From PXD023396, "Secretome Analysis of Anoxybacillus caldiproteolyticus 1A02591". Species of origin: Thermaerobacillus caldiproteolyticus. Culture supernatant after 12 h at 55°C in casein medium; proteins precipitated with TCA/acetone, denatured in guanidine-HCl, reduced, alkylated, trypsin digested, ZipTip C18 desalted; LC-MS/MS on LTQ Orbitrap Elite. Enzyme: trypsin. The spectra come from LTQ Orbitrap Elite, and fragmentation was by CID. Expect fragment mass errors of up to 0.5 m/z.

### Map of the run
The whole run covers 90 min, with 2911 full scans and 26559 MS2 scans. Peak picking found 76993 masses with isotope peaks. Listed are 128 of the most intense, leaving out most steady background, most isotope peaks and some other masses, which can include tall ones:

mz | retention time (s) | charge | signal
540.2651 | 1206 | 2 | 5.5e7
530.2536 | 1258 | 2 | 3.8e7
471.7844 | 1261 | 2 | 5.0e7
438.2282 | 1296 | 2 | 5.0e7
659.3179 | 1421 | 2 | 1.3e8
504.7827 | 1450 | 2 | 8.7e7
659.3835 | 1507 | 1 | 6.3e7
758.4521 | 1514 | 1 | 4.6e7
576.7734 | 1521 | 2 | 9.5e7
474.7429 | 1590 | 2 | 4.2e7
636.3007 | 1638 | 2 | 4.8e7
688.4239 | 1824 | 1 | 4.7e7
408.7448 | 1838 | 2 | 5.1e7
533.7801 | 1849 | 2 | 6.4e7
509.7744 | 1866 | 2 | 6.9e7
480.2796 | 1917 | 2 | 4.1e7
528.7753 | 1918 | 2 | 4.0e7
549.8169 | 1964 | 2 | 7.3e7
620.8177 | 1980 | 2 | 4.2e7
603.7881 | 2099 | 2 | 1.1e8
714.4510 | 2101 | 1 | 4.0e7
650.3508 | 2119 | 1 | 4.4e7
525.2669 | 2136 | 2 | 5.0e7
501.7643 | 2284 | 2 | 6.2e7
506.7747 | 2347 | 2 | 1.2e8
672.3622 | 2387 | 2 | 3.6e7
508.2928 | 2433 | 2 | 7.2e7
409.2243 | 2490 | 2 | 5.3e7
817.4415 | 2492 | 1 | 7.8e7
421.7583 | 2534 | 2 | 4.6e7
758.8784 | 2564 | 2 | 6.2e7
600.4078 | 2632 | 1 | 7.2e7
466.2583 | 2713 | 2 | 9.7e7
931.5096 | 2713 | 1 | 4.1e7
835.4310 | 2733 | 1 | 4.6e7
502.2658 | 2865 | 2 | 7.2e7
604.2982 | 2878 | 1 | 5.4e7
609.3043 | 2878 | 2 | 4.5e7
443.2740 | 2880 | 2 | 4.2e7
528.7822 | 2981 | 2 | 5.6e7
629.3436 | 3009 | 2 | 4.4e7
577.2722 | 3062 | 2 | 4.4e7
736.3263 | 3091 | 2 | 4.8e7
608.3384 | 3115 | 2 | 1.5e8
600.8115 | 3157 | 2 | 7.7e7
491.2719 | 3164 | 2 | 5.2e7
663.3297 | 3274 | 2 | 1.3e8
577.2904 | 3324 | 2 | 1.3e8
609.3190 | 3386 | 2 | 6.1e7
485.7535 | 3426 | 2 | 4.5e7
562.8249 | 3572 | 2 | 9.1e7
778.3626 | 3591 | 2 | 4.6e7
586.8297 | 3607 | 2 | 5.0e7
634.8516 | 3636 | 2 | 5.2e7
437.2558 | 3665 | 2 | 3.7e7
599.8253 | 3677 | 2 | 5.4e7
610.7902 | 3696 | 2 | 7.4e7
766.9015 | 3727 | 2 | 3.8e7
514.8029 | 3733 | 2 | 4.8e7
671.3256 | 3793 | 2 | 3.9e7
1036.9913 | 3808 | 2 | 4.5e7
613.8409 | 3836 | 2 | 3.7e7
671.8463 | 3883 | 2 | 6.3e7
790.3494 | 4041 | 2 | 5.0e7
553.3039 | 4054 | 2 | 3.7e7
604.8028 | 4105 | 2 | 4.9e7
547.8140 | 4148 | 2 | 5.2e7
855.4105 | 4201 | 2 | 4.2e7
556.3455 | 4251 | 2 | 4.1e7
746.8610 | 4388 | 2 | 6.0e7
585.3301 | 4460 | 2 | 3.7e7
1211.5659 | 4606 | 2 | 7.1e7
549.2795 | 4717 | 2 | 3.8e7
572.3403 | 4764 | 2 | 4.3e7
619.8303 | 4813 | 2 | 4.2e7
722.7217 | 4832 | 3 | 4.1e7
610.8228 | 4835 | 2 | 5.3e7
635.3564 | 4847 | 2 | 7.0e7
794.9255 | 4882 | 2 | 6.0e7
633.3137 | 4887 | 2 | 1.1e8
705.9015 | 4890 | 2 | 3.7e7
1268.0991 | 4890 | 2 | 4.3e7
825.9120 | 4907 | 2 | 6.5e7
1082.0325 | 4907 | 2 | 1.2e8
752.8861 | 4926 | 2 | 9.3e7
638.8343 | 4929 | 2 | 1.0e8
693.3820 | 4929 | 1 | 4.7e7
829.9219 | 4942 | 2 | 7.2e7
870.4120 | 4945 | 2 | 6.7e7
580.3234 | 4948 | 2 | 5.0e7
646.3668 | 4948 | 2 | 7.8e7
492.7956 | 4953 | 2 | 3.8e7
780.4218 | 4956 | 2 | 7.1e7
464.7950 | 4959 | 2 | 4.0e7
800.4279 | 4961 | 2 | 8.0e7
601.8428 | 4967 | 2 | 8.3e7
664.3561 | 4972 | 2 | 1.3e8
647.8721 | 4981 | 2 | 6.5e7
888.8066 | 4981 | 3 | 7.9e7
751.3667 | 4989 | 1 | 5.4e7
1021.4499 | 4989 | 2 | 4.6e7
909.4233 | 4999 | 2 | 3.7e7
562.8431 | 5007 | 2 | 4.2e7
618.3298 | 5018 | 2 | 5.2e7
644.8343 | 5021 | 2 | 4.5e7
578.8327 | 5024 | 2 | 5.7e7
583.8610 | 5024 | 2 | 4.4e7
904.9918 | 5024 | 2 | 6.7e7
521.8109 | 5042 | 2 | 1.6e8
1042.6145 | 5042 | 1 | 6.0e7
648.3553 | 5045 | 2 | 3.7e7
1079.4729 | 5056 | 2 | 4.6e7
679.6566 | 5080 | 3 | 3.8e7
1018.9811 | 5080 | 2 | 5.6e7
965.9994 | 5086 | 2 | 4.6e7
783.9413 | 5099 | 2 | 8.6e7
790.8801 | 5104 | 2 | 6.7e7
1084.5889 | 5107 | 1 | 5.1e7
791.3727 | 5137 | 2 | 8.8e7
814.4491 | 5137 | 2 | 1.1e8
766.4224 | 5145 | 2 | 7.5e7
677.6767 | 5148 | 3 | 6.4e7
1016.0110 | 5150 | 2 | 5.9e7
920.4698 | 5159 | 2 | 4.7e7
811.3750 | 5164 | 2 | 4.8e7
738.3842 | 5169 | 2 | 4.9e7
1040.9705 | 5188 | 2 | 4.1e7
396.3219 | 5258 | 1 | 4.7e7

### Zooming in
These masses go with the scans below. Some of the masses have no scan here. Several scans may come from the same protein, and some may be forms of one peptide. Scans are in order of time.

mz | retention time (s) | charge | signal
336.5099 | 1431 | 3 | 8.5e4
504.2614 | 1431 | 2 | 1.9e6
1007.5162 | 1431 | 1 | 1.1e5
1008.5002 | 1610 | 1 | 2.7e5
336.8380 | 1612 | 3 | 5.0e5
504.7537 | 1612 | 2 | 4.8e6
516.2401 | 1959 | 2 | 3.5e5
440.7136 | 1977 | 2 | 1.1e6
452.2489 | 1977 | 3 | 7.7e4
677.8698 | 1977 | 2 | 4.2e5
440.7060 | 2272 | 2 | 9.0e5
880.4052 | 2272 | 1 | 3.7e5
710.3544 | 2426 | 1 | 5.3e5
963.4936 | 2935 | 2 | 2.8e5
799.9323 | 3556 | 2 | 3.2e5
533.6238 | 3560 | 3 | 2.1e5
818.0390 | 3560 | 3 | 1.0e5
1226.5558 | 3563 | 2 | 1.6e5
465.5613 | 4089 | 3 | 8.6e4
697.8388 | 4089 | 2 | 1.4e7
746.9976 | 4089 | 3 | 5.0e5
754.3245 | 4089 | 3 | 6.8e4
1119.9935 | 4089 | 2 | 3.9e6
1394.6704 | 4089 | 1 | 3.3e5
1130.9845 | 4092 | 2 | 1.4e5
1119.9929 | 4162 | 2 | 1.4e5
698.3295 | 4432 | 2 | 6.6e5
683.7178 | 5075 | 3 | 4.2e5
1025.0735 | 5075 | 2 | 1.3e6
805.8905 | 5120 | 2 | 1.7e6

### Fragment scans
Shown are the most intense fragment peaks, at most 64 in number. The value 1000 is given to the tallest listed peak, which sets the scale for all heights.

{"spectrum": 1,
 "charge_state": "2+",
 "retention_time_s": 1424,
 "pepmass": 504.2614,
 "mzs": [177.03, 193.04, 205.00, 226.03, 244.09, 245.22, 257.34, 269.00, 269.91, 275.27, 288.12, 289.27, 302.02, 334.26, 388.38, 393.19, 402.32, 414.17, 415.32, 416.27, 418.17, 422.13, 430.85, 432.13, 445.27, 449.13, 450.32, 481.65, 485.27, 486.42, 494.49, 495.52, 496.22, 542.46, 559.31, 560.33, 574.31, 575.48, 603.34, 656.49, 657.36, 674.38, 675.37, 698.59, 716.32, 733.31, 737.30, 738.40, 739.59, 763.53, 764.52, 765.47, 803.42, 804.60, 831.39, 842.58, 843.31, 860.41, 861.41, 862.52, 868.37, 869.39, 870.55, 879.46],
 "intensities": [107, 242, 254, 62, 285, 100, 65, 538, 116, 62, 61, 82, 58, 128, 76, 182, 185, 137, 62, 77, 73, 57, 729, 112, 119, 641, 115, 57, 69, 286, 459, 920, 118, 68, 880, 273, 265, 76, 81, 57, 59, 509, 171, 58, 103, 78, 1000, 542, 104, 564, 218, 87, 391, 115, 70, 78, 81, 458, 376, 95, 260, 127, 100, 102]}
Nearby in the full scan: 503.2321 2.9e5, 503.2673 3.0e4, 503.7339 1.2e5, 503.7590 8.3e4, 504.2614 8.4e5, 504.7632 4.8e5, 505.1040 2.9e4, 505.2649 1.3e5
Top candidate: FGEDNGLKK
Match confidence: 99%
Alternative assignments: nothing close
Protein: Basic membrane protein A (HNR31_003371, A0A7V9Z9M9, Thermaerobacillus caldiproteolyticus)
Ion assignments:
177.03: a2
205.00: b2
275.27: y2
388.38: y3
402.32: y7++
430.85: y8++
445.27: y4
449.13: b4
450.32: b4 iso1
495.52: prec-H2O++
559.31: y5
560.33: y5 iso1
656.49: y6-H2O
657.36: y6-NH3
674.38: y6
675.37: y6 iso1
716.32: b7-NH3
733.31: b7
803.42: y7
804.60: y7 iso1
843.31: b8-H2O or y8-NH3
860.41: y8

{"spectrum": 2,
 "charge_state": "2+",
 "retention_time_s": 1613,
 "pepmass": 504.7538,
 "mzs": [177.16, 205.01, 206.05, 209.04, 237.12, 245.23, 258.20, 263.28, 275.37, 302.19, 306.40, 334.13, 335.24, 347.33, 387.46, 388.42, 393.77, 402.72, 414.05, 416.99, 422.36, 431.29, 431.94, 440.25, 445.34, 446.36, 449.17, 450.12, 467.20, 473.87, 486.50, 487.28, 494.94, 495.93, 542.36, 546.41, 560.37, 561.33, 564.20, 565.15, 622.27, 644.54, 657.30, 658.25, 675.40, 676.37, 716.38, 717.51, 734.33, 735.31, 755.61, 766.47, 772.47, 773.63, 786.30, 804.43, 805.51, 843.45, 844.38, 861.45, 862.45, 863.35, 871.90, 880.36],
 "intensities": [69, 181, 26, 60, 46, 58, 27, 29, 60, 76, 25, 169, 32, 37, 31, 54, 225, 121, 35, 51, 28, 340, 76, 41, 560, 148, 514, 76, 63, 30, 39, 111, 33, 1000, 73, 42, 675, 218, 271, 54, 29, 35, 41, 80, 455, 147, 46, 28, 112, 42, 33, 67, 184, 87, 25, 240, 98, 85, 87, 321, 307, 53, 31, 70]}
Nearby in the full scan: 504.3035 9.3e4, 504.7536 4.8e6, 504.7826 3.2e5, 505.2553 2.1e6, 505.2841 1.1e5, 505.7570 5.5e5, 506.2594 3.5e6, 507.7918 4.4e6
Relative to scan 1, this peptide measures about 0.98 Da heavier. Shared peaks include that scan's b2, b4, y2, y3, y4, y7++ and y8++.
Top candidate: FGEDN(deam)GLKK
Match confidence: 99%
Alternative assignments: nothing close
Protein: Basic membrane protein A (HNR31_003371, A0A7V9Z9M9, Thermaerobacillus caldiproteolyticus)
Ion assignments:
177.16: a2
205.01: b2
258.20: y2-NH3
275.37: y2
334.13: b3
388.42: y3
393.77: y7-H2O++
402.72: y7++
431.29: y8++
445.34: y4
446.36: y4 iso1
449.17: b4
450.12: b4 iso1
495.93: prec-H2O++
542.36: y5-H2O
560.37: y5
561.33: y5 iso1
564.20: b5
565.15: b5 iso1
657.30: y6-H2O
675.40: y6
676.37: y6 iso1
716.38: b7-H2O
717.51: b7-H2O iso1
734.33: b7
735.31: b7 iso1
804.43: y7
805.51: y7 iso1
843.45: y8-H2O
844.38: b8-H2O or y8-NH3
861.45: y8

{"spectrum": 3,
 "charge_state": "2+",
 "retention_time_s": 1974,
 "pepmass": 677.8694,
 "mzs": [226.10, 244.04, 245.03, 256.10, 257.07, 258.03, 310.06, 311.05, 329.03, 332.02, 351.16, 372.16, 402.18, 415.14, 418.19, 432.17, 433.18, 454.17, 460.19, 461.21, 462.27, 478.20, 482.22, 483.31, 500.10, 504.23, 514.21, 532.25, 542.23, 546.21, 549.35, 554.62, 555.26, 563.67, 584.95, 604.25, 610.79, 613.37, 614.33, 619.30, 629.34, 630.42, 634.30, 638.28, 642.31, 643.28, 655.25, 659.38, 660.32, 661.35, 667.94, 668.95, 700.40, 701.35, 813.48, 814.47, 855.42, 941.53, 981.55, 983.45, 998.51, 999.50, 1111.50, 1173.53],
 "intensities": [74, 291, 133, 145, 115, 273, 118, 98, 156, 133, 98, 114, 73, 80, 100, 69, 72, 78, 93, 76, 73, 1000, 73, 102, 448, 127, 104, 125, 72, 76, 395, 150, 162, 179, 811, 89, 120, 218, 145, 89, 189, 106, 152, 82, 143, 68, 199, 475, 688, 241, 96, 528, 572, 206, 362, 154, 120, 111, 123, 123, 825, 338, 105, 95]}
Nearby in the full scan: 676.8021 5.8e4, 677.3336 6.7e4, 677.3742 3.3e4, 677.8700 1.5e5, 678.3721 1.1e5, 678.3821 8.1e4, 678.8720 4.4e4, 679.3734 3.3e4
Top candidate: ADAVGQIAEQKPK
Match confidence: 99%
Alternative assignments: nothing close
Protein: Basic membrane protein A (HNR31_003371, A0A7V9Z9M9, Thermaerobacillus caldiproteolyticus)
Ion assignments:
226.10: y2-H2O
244.04: y2
258.03: b3
329.03: a4
372.16: y3
482.22: y4-H2O
500.10: y4 or y9++
514.21: a6
542.23: b6
549.35: y10++
584.95: y11++
629.34: y5
638.28: b7-NH3
642.31: y12++
655.25: b7
668.95: prec-H2O++
700.40: y6
701.35: y6 iso1
813.48: y7
814.47: y7 iso1
855.42: b9
941.53: y8
983.45: b10
998.51: y9
999.50: y9 iso1
1111.50: b11

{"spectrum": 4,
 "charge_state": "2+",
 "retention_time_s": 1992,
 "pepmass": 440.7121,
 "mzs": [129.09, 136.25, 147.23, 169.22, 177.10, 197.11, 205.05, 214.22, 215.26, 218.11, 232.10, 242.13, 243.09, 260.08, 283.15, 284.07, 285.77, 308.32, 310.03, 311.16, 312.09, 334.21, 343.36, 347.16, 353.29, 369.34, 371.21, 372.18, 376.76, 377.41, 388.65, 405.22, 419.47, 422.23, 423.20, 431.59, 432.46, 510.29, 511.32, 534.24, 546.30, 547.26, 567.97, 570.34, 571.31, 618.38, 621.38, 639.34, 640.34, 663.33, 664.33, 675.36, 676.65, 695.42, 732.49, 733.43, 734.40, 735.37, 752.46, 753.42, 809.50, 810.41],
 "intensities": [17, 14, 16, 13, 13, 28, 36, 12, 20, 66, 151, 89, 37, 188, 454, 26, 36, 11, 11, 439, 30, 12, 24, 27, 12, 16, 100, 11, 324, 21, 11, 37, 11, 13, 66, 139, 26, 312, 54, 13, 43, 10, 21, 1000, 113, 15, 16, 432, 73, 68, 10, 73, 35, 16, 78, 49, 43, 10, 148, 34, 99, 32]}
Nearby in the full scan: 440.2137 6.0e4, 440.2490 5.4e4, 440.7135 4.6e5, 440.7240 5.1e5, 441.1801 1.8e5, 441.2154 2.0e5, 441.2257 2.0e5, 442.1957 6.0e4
Top candidate: FGEDNGLK selected as M+1
Match confidence: 65%
Alternative assignments: nothing close
Protein: Basic membrane protein A (HNR31_003371, A0A7V9Z9M9, Thermaerobacillus caldiproteolyticus), if the peptide is right
Ion assignments:
205.05: b2
242.13: y2-H2O
260.08: y2
675.36: y6
732.49: y7

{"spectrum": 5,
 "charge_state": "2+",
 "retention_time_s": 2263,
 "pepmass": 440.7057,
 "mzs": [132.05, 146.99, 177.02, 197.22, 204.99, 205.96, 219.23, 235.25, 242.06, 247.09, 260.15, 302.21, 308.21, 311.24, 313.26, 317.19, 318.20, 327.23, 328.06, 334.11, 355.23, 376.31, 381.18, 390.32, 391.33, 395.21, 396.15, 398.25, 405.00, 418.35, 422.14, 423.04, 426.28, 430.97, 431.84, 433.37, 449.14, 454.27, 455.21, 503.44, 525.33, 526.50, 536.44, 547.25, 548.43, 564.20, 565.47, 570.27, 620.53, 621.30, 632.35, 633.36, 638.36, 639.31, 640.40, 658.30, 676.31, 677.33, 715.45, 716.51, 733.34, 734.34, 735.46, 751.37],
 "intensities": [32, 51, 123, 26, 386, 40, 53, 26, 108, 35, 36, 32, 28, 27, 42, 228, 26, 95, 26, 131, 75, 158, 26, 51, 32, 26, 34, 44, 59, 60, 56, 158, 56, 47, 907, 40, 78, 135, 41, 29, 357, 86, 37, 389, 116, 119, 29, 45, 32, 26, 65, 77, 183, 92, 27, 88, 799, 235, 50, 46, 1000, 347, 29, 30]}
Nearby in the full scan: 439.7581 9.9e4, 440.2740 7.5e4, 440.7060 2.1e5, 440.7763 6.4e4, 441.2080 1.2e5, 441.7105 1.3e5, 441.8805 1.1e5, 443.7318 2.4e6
Relative to scan 2, this peptide measures about 128.10 Da lighter. Recurring here: that scan's b2, b3, b4 and b5. Shifted by that mass: scan 2's y3 to 260.15 (y2 here), y4 to 317.19 (y3 here), y6 to 547.25 (y5 here), y7 to 676.31 (y6 here), y8 to 733.34 (y7 here).
Top candidate: FGEDN(deam)GLK
Match confidence: 99%
Alternative assignments: nothing close
Protein: Basic membrane protein A (HNR31_003371, A0A7V9Z9M9, Thermaerobacillus caldiproteolyticus)
Ion assignments:
177.02: a2
204.99: b2
260.15: y2
317.19: y3
334.11: b3
431.84: prec-H2O++
449.14: b4
547.25: y5
548.43: y5 iso1
564.20: b5
658.30: y6-H2O
676.31: y6
677.33: y6 iso1
733.34: y7

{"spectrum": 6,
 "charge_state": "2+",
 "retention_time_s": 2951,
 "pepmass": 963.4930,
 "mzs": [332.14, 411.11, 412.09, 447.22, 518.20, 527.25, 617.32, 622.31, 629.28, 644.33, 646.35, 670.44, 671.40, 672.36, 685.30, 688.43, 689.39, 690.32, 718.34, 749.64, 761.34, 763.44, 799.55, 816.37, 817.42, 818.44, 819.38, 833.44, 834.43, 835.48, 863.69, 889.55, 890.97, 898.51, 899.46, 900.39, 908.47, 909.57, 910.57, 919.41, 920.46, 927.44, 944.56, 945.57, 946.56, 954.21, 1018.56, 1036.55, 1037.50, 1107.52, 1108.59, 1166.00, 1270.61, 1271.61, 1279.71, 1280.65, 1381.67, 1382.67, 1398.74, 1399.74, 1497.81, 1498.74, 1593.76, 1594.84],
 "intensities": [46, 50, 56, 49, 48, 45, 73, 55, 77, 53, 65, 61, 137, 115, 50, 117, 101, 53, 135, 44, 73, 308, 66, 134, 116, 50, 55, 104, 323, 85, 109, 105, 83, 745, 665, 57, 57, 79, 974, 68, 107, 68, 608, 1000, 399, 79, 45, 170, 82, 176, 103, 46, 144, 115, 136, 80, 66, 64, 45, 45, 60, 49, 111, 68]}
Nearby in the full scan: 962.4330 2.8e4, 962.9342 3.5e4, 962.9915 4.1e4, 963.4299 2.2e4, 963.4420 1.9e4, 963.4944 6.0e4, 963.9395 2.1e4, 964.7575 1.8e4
Top candidate: AKVEVQYAGAFDQADKGK selected as M+1
Match confidence: 99%
Alternative assignments: nothing close
Protein: Basic membrane protein A (HNR31_003371, A0A7V9Z9M9, Thermaerobacillus caldiproteolyticus)
Ion assignments:
332.14: y3
411.11: b4-NH3
447.22: y4
518.20: y5
527.25: b5
629.28: y6-NH3
646.35: y6
749.64: y14++
761.34: y7
818.44: b7
863.69: y16++
889.55: b8
908.47: y8
927.44: y17++
954.21: prec-H2O++
1018.56: y10-H2O
1036.55: y10
1037.50: y10 iso1
1107.52: y11
1108.59: y11 iso1
1270.61: y12
1271.61: y12 iso1
1279.71: b12
1280.65: b12 iso1
1381.67: y13-NH3
1382.67: y13-NH3 iso1
1398.74: y13
1399.74: y13 iso1
1497.81: y14
1498.74: y14 iso1
1593.76: b15
1594.84: b15 iso1

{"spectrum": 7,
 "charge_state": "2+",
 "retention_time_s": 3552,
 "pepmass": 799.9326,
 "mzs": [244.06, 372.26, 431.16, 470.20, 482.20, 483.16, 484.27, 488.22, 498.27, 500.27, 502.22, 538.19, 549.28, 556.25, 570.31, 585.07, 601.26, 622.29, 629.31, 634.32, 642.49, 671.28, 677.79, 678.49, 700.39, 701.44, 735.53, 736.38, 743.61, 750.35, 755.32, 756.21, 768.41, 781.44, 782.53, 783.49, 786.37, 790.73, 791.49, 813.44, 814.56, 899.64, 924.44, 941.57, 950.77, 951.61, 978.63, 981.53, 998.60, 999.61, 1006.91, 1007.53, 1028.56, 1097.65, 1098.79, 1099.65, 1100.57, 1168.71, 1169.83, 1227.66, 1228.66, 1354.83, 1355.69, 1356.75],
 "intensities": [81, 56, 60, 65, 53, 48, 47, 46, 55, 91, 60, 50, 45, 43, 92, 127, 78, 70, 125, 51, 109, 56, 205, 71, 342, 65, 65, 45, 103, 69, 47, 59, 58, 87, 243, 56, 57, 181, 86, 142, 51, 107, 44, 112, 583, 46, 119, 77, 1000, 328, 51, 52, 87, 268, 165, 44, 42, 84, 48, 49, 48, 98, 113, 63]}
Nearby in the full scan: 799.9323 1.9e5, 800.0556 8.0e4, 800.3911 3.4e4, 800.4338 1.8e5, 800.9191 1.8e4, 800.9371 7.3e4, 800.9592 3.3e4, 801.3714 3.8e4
Against scan 3, the neutral mass is about 244.13 Da heavier. The peaks in common include scan 3's y5, y6, y7, y8, y9, y10++, y11++ and y12++. Shifted by that mass: scan 3's b3 to 502.22 (b5 here), b6 to 786.37 (b8 here), b7 to 899.64 (b9 here), b10 to 1227.66 (b12 here), b11 to 1355.69 (b13 here).
Top candidate: LMADAVGQIAEQKPK
Match confidence: 99%
Alternative assignments: nothing close
Protein: Basic membrane protein A (HNR31_003371, A0A7V9Z9M9, Thermaerobacillus caldiproteolyticus)
Ion assignments:
244.06: y2
372.26: y3
431.16: b4
500.27: y4
502.22: b5
549.28: y10++
585.07: y11++
601.26: b6
629.31: y5
642.49: y12++
677.79: y13++
700.39: y6
701.44: y6 iso1
743.61: y14++
768.41: b8-H2O
786.37: b8
790.73: prec-H2O++
813.44: y7
814.56: y7 iso1
899.64: b9
924.44: y8-NH3
941.57: y8
981.53: y9-NH3
998.60: y9
999.61: y9 iso1
1097.65: y10
1098.79: y10 iso1
1168.71: y11
1169.83: y11 iso1
1227.66: b12
1354.83: y13
1355.69: b13
1356.75: b13 iso1

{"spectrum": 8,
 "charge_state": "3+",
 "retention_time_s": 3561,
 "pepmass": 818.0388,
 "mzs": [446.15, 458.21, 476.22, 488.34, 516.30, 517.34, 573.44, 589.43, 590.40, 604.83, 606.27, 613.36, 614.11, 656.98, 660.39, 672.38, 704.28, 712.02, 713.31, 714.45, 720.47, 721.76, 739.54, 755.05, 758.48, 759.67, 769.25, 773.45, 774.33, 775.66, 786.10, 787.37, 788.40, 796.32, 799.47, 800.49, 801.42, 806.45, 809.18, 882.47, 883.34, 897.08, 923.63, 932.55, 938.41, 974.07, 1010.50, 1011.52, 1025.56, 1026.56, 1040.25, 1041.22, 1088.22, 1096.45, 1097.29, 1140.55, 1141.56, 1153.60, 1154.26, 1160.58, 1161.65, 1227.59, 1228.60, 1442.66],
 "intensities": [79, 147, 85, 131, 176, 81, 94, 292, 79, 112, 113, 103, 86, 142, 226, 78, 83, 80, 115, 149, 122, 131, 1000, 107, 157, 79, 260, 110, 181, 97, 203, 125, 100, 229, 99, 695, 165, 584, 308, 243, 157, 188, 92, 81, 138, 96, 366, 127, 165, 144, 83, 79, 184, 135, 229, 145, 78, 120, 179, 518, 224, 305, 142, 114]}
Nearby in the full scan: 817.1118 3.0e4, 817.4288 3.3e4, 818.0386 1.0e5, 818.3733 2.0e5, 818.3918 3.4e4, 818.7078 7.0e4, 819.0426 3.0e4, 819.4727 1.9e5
Top candidate: GRGGYDYLQSQSDSDYATNLNK
Match confidence: 99%
Alternative assignments: nothing close
Protein: Basic membrane protein A (HNR31_003371, A0A7V9Z9M9, Thermaerobacillus caldiproteolyticus)
Ion assignments:
488.34: y4
589.43: y5
590.40: y5 iso1
606.27: b6
613.36: b11++
656.98: b12++
660.39: y6
714.45: b13++
721.76: y13++
769.25: b7
786.10: y14++
806.45: b15-H2O++ or y7-NH3
882.47: b8
883.34: b8 iso1
897.08: b16++
932.55: b17++
938.41: y8
974.07: b18-H2O++
1010.50: b9
1011.52: b9 iso1
1025.56: y9
1040.25: b19++
1096.45: b20++
1140.55: y10
1141.56: y10 iso1
1153.60: b21++
1227.59: y11
1228.60: y11 iso1
1442.66: y13

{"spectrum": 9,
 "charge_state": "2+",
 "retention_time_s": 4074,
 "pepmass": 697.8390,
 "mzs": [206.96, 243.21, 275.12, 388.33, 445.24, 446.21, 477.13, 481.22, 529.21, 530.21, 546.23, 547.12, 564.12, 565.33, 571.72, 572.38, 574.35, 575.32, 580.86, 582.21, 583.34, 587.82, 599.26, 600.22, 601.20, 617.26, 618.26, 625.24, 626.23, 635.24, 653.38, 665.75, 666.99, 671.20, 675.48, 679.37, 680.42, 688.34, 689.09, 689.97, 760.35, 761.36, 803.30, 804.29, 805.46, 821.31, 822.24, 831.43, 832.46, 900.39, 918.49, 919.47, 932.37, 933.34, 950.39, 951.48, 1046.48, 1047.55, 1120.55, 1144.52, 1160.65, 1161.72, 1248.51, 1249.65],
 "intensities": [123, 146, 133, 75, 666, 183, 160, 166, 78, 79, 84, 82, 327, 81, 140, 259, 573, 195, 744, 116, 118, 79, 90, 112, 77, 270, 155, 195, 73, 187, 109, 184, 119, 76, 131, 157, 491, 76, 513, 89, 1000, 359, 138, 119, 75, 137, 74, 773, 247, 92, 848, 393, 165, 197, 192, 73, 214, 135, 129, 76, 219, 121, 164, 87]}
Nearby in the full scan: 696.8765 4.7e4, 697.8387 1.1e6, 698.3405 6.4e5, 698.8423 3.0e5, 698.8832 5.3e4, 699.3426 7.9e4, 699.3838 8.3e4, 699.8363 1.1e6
Top candidate: SFNQSAWEGLQK
Match confidence: 99%
Alternative assignments: nothing close
Protein: Basic membrane protein A (HNR31_003371, A0A7V9Z9M9, Thermaerobacillus caldiproteolyticus)
Ion assignments:
275.12: y2
388.33: y3
445.24: y4
446.21: y4 iso1
477.13: b4
546.23: b5-H2O
564.12: b5
574.35: y5
575.32: y5 iso1
580.86: y10++
617.26: b6-H2O
635.24: b6
689.09: prec-H2O++
760.35: y6
761.36: y6 iso1
803.30: b7-H2O
821.31: b7
822.24: b7 iso1
831.43: y7
832.46: y7 iso1
900.39: y8-H2O
918.49: y8
919.47: y8 iso1
932.37: b8-H2O
933.34: b8-NH3
950.39: b8
951.48: b8 iso1
1046.48: y9
1047.55: y9 iso1
1120.55: b10
1160.65: y10
1161.72: y10 iso1
1248.51: b11
1249.65: b11 iso1

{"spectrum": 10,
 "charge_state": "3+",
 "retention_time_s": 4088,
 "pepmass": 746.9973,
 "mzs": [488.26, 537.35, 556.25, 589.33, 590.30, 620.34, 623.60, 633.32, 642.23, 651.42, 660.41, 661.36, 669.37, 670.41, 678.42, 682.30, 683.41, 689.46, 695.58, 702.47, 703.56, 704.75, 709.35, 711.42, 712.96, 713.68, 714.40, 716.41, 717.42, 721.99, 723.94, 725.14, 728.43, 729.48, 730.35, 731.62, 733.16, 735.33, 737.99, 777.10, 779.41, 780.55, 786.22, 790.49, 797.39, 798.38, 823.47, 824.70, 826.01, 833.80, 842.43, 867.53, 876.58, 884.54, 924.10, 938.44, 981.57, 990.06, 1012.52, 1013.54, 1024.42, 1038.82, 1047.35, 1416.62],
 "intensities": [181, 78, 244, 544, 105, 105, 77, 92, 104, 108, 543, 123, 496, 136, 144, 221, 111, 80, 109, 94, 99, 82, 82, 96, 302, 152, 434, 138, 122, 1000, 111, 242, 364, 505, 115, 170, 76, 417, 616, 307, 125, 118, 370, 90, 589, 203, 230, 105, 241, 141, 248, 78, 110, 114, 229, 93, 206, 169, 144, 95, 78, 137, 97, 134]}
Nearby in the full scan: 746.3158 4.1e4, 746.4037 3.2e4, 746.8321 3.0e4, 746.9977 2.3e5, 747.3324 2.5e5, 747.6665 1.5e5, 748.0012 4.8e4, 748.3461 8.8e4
Relative to scan 8, the neutral mass is about 213.12 Da lighter. Recurring here: scan 8's y4, y5, y6, y8, y13++ and y14++. Moved by the same mass, divided by the ion's charge: that scan's b7 to 556.25 (b5 here), b8 to 669.37 (b6 here), b9 to 797.39 (b7 here), b16++ to 790.49 (b14++ here), b17++ to 826.01 (b15++ here).
Top candidate: GGYDYLQSQSDSDYATNLNK
Match confidence: 99%
Alternative assignments: nothing close
Protein: Basic membrane protein A (HNR31_003371, A0A7V9Z9M9, Thermaerobacillus caldiproteolyticus)
Ion assignments:
488.26: y4
556.25: b5
589.33: y5
590.30: y5 iso1
651.42: b12++
660.41: y6
661.36: y6 iso1
669.37: b6
670.41: b6 iso1
678.42: y12++
712.96: y13-H2O++
721.99: y13++
779.41: b7-H2O
786.22: y14++
790.49: b14++
797.39: b7
798.38: b7 iso1
823.47: y7
826.01: b15++
842.43: y15++
876.58: b16++
884.54: b8
924.10: y16++
938.44: y8
981.57: y17++
990.06: b18++
1012.52: b9
1013.54: b9 iso1
1416.62: b13

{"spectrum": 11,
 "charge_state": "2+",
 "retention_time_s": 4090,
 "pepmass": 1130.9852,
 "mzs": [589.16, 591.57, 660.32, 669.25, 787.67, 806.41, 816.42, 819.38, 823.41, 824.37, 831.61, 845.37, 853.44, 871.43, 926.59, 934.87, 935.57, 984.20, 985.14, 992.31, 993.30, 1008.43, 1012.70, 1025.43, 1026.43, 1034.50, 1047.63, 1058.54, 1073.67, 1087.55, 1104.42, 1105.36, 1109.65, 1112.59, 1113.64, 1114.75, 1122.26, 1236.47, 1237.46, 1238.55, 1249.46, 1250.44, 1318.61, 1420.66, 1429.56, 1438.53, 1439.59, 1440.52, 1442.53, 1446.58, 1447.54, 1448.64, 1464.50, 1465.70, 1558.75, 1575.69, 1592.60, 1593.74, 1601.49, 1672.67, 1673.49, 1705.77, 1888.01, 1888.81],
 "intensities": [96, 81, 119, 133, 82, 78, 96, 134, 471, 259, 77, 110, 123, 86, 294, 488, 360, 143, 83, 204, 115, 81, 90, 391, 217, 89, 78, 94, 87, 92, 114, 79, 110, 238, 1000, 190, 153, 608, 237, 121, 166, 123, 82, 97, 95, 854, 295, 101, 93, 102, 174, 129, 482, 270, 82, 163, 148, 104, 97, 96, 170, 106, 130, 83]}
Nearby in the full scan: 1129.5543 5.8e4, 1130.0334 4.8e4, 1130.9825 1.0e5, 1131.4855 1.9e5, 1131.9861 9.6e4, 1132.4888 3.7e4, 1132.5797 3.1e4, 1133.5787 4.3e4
Relative to scan 10, this peptide measures about 21.99 Da heavier. Shared peaks include that scan's b6, y5, y6 and y7. Moved by the same mass, divided by the ion's charge: scan 10's b13 to 1438.53, y15++ to 853.44, y16++ to 934.87, y17++ to 992.31.
Top candidate: GGYDYLQSQSDSDYATNLNK with a sodium ion in place of a proton (+21.982 Da); the site is not settled
Match confidence: 90%
Alternative assignments: nothing close
Protein: Basic membrane protein A (HNR31_003371, A0A7V9Z9M9, Thermaerobacillus caldiproteolyticus)
Ion assignments:
589.16: y5
660.32: y6
669.25: b6
806.41: y7-NH3
823.41: y7
824.37: y7 iso1
853.44: y15++
934.87: y16++
992.31: y17++
1008.43: y9-NH3
1025.43: y9
1026.43: y9 iso1
1236.47: b11
1237.46: b11 iso1
1249.46: y11
1250.44: y11 iso1
1438.53: b13
1439.59: b13 iso1
1446.58: y13-H2O
1447.54: y13-NH3
1448.64: y13-NH3 iso1
1464.50: y13
1592.60: y14
1593.74: y14 iso1
1601.49: b14
1672.67: b15
1705.77: y15

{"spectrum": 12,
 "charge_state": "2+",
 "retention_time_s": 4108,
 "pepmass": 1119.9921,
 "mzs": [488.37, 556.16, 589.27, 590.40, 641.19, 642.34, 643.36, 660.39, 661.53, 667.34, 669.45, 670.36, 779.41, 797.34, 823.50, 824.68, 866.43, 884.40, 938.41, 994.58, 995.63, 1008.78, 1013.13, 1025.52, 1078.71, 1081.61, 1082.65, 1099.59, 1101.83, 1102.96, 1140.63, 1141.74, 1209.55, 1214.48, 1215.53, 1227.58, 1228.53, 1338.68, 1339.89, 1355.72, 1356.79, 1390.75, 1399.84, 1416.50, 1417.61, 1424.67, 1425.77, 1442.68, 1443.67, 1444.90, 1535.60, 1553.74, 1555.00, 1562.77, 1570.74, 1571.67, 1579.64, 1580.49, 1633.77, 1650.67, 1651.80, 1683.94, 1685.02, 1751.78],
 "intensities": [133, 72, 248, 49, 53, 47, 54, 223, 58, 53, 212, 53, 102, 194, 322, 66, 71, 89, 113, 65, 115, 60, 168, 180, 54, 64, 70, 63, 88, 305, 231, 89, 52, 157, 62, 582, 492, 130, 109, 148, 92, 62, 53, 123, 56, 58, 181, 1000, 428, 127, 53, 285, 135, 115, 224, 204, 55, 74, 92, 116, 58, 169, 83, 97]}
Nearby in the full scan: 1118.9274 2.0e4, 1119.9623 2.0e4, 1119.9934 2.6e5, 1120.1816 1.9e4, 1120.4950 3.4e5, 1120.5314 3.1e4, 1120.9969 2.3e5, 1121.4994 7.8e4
The same neutral mass as scan 10, at another charge and at about the same time. The peaks in common include scan 10's b7, b8, b13, y4, y5, y6, y7 and y8.
Top candidate: GGYDYLQSQSDSDYATNLNK
Match confidence: 99%
Alternative assignments: nothing close
Protein: Basic membrane protein A (HNR31_003371, A0A7V9Z9M9, Thermaerobacillus caldiproteolyticus)
Ion assignments:
488.37: y4
556.16: b5
589.27: y5
590.40: y5 iso1
641.19: a6
643.36: y6-NH3
660.39: y6
661.53: y6 iso1
669.45: b6
670.36: b6 iso1
779.41: b7-H2O
797.34: b7
823.50: y7
824.68: y7 iso1
866.43: b8-H2O
884.40: b8
938.41: y8
994.58: b9-H2O
995.63: b9-NH3
1025.52: y9
1081.61: b10-H2O
1099.59: b10
1140.63: y10
1141.74: y10 iso1
1209.55: y11-H2O
1214.48: b11
1215.53: b11 iso1
1227.58: y11
1228.53: y11 iso1
1338.68: y12-NH3
1355.72: y12
1356.79: y12 iso1
1416.50: b13
1417.61: b13 iso1
1424.67: y13-H2O
1425.77: y13-NH3
1442.68: y13
1443.67: y13 iso1
1553.74: y14-NH3
1562.77: b14-NH3
1570.74: y14
1571.67: y14 iso1
1579.64: b14
1633.77: b15-NH3
1650.67: b15
1651.80: b15 iso1
1683.94: y15
1685.02: y15 iso1
1751.78: b16

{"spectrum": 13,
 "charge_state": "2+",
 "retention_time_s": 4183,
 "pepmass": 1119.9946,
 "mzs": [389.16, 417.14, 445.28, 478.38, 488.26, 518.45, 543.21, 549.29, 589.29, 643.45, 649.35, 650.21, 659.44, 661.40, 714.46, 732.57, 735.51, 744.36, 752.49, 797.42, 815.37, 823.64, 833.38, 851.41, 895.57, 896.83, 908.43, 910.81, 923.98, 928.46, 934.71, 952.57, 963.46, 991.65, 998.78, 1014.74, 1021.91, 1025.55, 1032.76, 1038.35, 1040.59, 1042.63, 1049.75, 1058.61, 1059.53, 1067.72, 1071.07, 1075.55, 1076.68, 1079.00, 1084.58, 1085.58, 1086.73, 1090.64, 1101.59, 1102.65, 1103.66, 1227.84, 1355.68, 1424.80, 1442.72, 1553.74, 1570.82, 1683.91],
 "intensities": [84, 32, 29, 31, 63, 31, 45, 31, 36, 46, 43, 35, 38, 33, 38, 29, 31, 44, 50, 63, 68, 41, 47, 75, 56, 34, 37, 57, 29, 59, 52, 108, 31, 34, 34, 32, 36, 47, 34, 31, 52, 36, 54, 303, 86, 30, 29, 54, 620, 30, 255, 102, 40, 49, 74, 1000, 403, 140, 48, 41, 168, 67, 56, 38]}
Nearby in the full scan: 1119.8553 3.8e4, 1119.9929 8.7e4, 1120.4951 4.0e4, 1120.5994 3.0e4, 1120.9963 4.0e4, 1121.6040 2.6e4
The same neutral mass as scan 10, in a different charge state, but 2 min later. Shared peaks include that scan's b7, y4, y5, y7 and y16++.
Top candidate: GGYDYLQSQSDSDYATNLNK
Match confidence: 90%
Alternative assignments: nothing close
Protein: Basic membrane protein A (HNR31_003371, A0A7V9Z9M9, Thermaerobacillus caldiproteolyticus)
Ion assignments:
488.26: y4
589.29: y5
643.45: y6-NH3
797.42: b7
823.64: y7
923.98: y16++
1025.55: y9
1227.84: y11
1355.68: y12
1424.80: y13-H2O
1442.72: y13
1553.74: y14-NH3
1570.82: y14
1683.91: y15

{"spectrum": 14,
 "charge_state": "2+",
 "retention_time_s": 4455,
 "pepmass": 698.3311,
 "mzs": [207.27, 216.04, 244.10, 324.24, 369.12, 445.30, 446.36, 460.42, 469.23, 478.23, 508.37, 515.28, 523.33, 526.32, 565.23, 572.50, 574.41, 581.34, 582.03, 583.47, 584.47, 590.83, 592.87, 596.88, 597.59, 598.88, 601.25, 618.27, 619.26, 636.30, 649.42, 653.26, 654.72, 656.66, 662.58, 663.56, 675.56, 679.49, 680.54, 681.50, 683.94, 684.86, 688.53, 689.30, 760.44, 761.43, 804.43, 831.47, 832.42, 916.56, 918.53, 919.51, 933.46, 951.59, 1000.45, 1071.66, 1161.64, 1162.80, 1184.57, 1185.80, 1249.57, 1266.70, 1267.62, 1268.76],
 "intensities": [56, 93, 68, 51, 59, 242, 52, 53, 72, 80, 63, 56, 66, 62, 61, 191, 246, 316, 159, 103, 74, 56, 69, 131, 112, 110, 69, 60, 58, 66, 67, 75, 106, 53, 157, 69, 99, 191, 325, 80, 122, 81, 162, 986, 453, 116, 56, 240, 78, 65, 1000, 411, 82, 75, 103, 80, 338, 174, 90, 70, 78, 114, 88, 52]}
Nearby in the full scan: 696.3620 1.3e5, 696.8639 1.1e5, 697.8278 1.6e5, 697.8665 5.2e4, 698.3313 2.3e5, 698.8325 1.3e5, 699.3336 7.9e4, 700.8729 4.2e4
Against scan 9, the neutral mass is about 0.98 Da heavier. The peaks in common include scan 9's y4, y5, y6, y7, y8 and y10++.
Top candidate: SFN(deam)QSAWEGLQK
Match confidence: 90%
Alternative assignments: SFNQ(deam)SAWEGLQK (prob. 10%)
Protein: Basic membrane protein A (HNR31_003371, A0A7V9Z9M9, Thermaerobacillus caldiproteolyticus)
Ion assignments (first sequence):
207.27: a2
445.30: y4
446.36: y4 iso1
478.23: b4
565.23: b5
572.50: y10-H2O++
574.41: y5
581.34: y10++
618.27: b6-H2O
636.30: b6
654.72: y11++
689.30: prec-H2O++
760.44: y6
761.43: y6 iso1
804.43: b7-H2O
831.47: y7
832.42: y7 iso1
918.53: y8
919.51: y8 iso1
933.46: b8-H2O
1161.64: y10
1162.80: y10 iso1
1249.57: b11

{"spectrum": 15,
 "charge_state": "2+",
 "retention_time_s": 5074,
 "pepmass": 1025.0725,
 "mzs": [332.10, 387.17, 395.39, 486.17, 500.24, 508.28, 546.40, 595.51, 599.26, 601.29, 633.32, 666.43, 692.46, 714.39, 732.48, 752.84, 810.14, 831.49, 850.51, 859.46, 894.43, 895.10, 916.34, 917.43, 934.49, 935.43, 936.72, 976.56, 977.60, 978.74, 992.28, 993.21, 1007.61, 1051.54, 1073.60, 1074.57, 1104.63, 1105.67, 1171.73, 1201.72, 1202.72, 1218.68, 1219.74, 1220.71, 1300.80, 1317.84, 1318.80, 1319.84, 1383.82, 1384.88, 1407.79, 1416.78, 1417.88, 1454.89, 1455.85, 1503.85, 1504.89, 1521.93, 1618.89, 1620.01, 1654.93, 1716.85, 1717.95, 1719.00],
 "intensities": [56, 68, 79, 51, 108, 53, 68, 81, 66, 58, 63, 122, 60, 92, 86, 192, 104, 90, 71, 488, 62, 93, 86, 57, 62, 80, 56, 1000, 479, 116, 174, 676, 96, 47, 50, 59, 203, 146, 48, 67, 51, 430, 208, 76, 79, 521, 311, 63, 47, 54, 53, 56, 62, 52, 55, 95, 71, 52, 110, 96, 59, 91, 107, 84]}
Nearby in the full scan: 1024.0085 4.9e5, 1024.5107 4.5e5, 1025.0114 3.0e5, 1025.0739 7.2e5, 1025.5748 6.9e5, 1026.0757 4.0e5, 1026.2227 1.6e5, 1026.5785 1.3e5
Top candidate: FAIVDSVVNKPNVASITFK
Match confidence: 99%
Alternative assignments: nothing close
Protein: Basic membrane protein A (HNR31_003371, A0A7V9Z9M9, Thermaerobacillus caldiproteolyticus)
Ion assignments:
332.10: b3
395.39: y3
508.28: y4
546.40: b5
595.51: y5
633.32: b6
666.43: y6
692.46: b13++
714.39: b7-H2O
732.48: b7
752.84: y14++
810.14: y15++
831.49: b8
850.51: y16-H2O++
859.46: y16++
916.34: y17++
976.56: y9
977.60: y9 iso1
1073.60: b10
1104.63: y10
1105.67: y10 iso1
1201.72: y11-NH3
1202.72: y11-NH3 iso1
1218.68: y11
1219.74: y11 iso1
1300.80: y12-NH3
1317.84: y12
1318.80: y12 iso1
1383.82: b13
1416.78: y13
1417.88: y13 iso1
1454.89: b14
1455.85: b14 iso1
1503.85: y14
1504.89: y14 iso1
1618.89: y15
1620.01: y15 iso1
1654.93: b16
1717.95: y16
1719.00: y16 iso1

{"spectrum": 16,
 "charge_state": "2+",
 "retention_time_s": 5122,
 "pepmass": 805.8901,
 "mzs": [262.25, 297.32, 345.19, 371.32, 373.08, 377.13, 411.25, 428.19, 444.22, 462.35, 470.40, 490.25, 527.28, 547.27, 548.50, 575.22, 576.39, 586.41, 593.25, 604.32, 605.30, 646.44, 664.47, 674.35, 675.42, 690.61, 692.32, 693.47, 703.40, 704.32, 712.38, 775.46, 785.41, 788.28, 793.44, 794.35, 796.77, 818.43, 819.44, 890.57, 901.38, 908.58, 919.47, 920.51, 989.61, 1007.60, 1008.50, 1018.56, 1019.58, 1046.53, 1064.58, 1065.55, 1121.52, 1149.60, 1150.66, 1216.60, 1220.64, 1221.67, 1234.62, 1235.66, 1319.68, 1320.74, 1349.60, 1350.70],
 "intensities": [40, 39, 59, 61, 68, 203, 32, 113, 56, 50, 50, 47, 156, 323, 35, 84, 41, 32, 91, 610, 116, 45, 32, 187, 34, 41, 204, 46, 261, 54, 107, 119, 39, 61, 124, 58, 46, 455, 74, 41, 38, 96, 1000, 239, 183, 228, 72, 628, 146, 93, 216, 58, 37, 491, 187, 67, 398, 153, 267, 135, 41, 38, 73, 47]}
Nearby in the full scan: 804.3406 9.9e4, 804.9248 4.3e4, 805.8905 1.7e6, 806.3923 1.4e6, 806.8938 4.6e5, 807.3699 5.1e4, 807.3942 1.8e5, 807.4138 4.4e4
Top candidate: GFSVAMVTDVGGIDDK
Match confidence: 99%
Alternative assignments: nothing close
Protein: Basic membrane protein A (HNR31_003371, A0A7V9Z9M9, Thermaerobacillus caldiproteolyticus)
Ion assignments:
262.25: y2
373.08: b4-H2O
377.13: y3
444.22: b5-H2O
462.35: b5
490.25: y4
547.27: y5
575.22: b6-H2O or y11++
586.41: y6-H2O
593.25: b6
604.32: y6
605.30: y6 iso1
664.47: a7
674.35: b7-H2O
675.42: b7-H2O iso1
692.32: b7
693.47: b7 iso1
703.40: y7
704.32: y7 iso1
775.46: b8-H2O
793.44: b8
794.35: b8 iso1
818.43: y8
819.44: y8 iso1
890.57: b9-H2O
901.38: y9-H2O
908.58: b9
919.47: y9
920.51: y9 iso1
989.61: b10-H2O
1007.60: b10
1008.50: b10 iso1
1018.56: y10
1019.58: y10 iso1
1046.53: b11-H2O
1064.58: b11
1065.55: b11 iso1
1121.52: b12
1149.60: y11
1150.66: y11 iso1
1216.60: b13-H2O
1220.64: y12
1221.67: y12 iso1
1234.62: b13
1235.66: b13 iso1
1319.68: y13
1320.74: y13 iso1
1349.60: b14
1350.70: b14 iso1

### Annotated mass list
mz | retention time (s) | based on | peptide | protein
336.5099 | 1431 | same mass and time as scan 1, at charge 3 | FGEDNGLKK | Basic membrane protein A (A0A7V9Z9M9)
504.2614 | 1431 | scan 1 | FGEDNGLKK | Basic membrane protein A (A0A7V9Z9M9)
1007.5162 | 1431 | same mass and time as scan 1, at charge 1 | FGEDNGLKK | Basic membrane protein A (A0A7V9Z9M9)
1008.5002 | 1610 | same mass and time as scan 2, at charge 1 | FGEDN(deam)GLKK | Basic membrane protein A (A0A7V9Z9M9)
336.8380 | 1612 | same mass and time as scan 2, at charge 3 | FGEDN(deam)GLKK | Basic membrane protein A (A0A7V9Z9M9)
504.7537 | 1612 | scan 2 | FGEDN(deam)GLKK | Basic membrane protein A (A0A7V9Z9M9)
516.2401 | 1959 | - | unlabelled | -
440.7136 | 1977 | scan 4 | FGEDNGLK selected as M+1 (uncertain) | Basic membrane protein A (A0A7V9Z9M9), if the peptide is right
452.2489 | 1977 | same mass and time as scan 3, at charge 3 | ADAVGQIAEQKPK | Basic membrane protein A (A0A7V9Z9M9)
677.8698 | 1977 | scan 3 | ADAVGQIAEQKPK | Basic membrane protein A (A0A7V9Z9M9)
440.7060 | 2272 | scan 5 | FGEDN(deam)GLK | Basic membrane protein A (A0A7V9Z9M9)
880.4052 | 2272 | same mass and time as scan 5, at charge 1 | FGEDN(deam)GLK | Basic membrane protein A (A0A7V9Z9M9)
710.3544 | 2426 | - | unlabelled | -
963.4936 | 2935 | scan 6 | AKVEVQYAGAFDQADKGK selected as M+1 | Basic membrane protein A (A0A7V9Z9M9)
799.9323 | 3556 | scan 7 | LMADAVGQIAEQKPK | Basic membrane protein A (A0A7V9Z9M9)
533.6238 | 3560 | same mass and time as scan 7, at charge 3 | LMADAVGQIAEQKPK | Basic membrane protein A (A0A7V9Z9M9)
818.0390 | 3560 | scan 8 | GRGGYDYLQSQSDSDYATNLNK | Basic membrane protein A (A0A7V9Z9M9)
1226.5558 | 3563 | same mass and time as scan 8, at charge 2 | GRGGYDYLQSQSDSDYATNLNK | Basic membrane protein A (A0A7V9Z9M9)
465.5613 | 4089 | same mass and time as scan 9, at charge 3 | SFNQSAWEGLQK | Basic membrane protein A (A0A7V9Z9M9)
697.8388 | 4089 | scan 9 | SFNQSAWEGLQK | Basic membrane protein A (A0A7V9Z9M9)
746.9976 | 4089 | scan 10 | GGYDYLQSQSDSDYATNLNK | Basic membrane protein A (A0A7V9Z9M9)
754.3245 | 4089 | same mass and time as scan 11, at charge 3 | GGYDYLQSQSDSDYATNLNK with a sodium ion in place of a proton (+21.982 Da) (unlocalised) | Basic membrane protein A (A0A7V9Z9M9)
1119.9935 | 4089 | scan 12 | GGYDYLQSQSDSDYATNLNK | Basic membrane protein A (A0A7V9Z9M9)
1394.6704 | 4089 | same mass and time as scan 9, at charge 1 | SFNQSAWEGLQK | Basic membrane protein A (A0A7V9Z9M9)
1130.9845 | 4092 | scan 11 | GGYDYLQSQSDSDYATNLNK + a sodium ion in place of a proton (+21.982 Da) (site open) | Basic membrane protein A (A0A7V9Z9M9)
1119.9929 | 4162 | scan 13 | GGYDYLQSQSDSDYATNLNK | Basic membrane protein A (A0A7V9Z9M9)
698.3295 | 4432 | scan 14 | SFN(deam)QSAWEGLQK (site uncertain) | Basic membrane protein A (A0A7V9Z9M9)
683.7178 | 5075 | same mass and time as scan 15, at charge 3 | FAIVDSVVNKPNVASITFK | Basic membrane protein A (A0A7V9Z9M9)
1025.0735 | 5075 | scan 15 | FAIVDSVVNKPNVASITFK | Basic membrane protein A (A0A7V9Z9M9)
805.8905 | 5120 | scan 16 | GFSVAMVTDVGGIDDK | Basic membrane protein A (A0A7V9Z9M9)

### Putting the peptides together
- Scans 1, 2, 3, 5, 6, 7, 8, 9, 10, 11, 12, 13, 14, 15 and 16: 10 peptides of Basic membrane protein A (HNR31_003371, A0A7V9Z9M9, Thermaerobacillus caldiproteolyticus). These scans cover residues 35-93, 108-122, 125-143 and 193-210 of its 361 residues. Scan 4 may belong here too.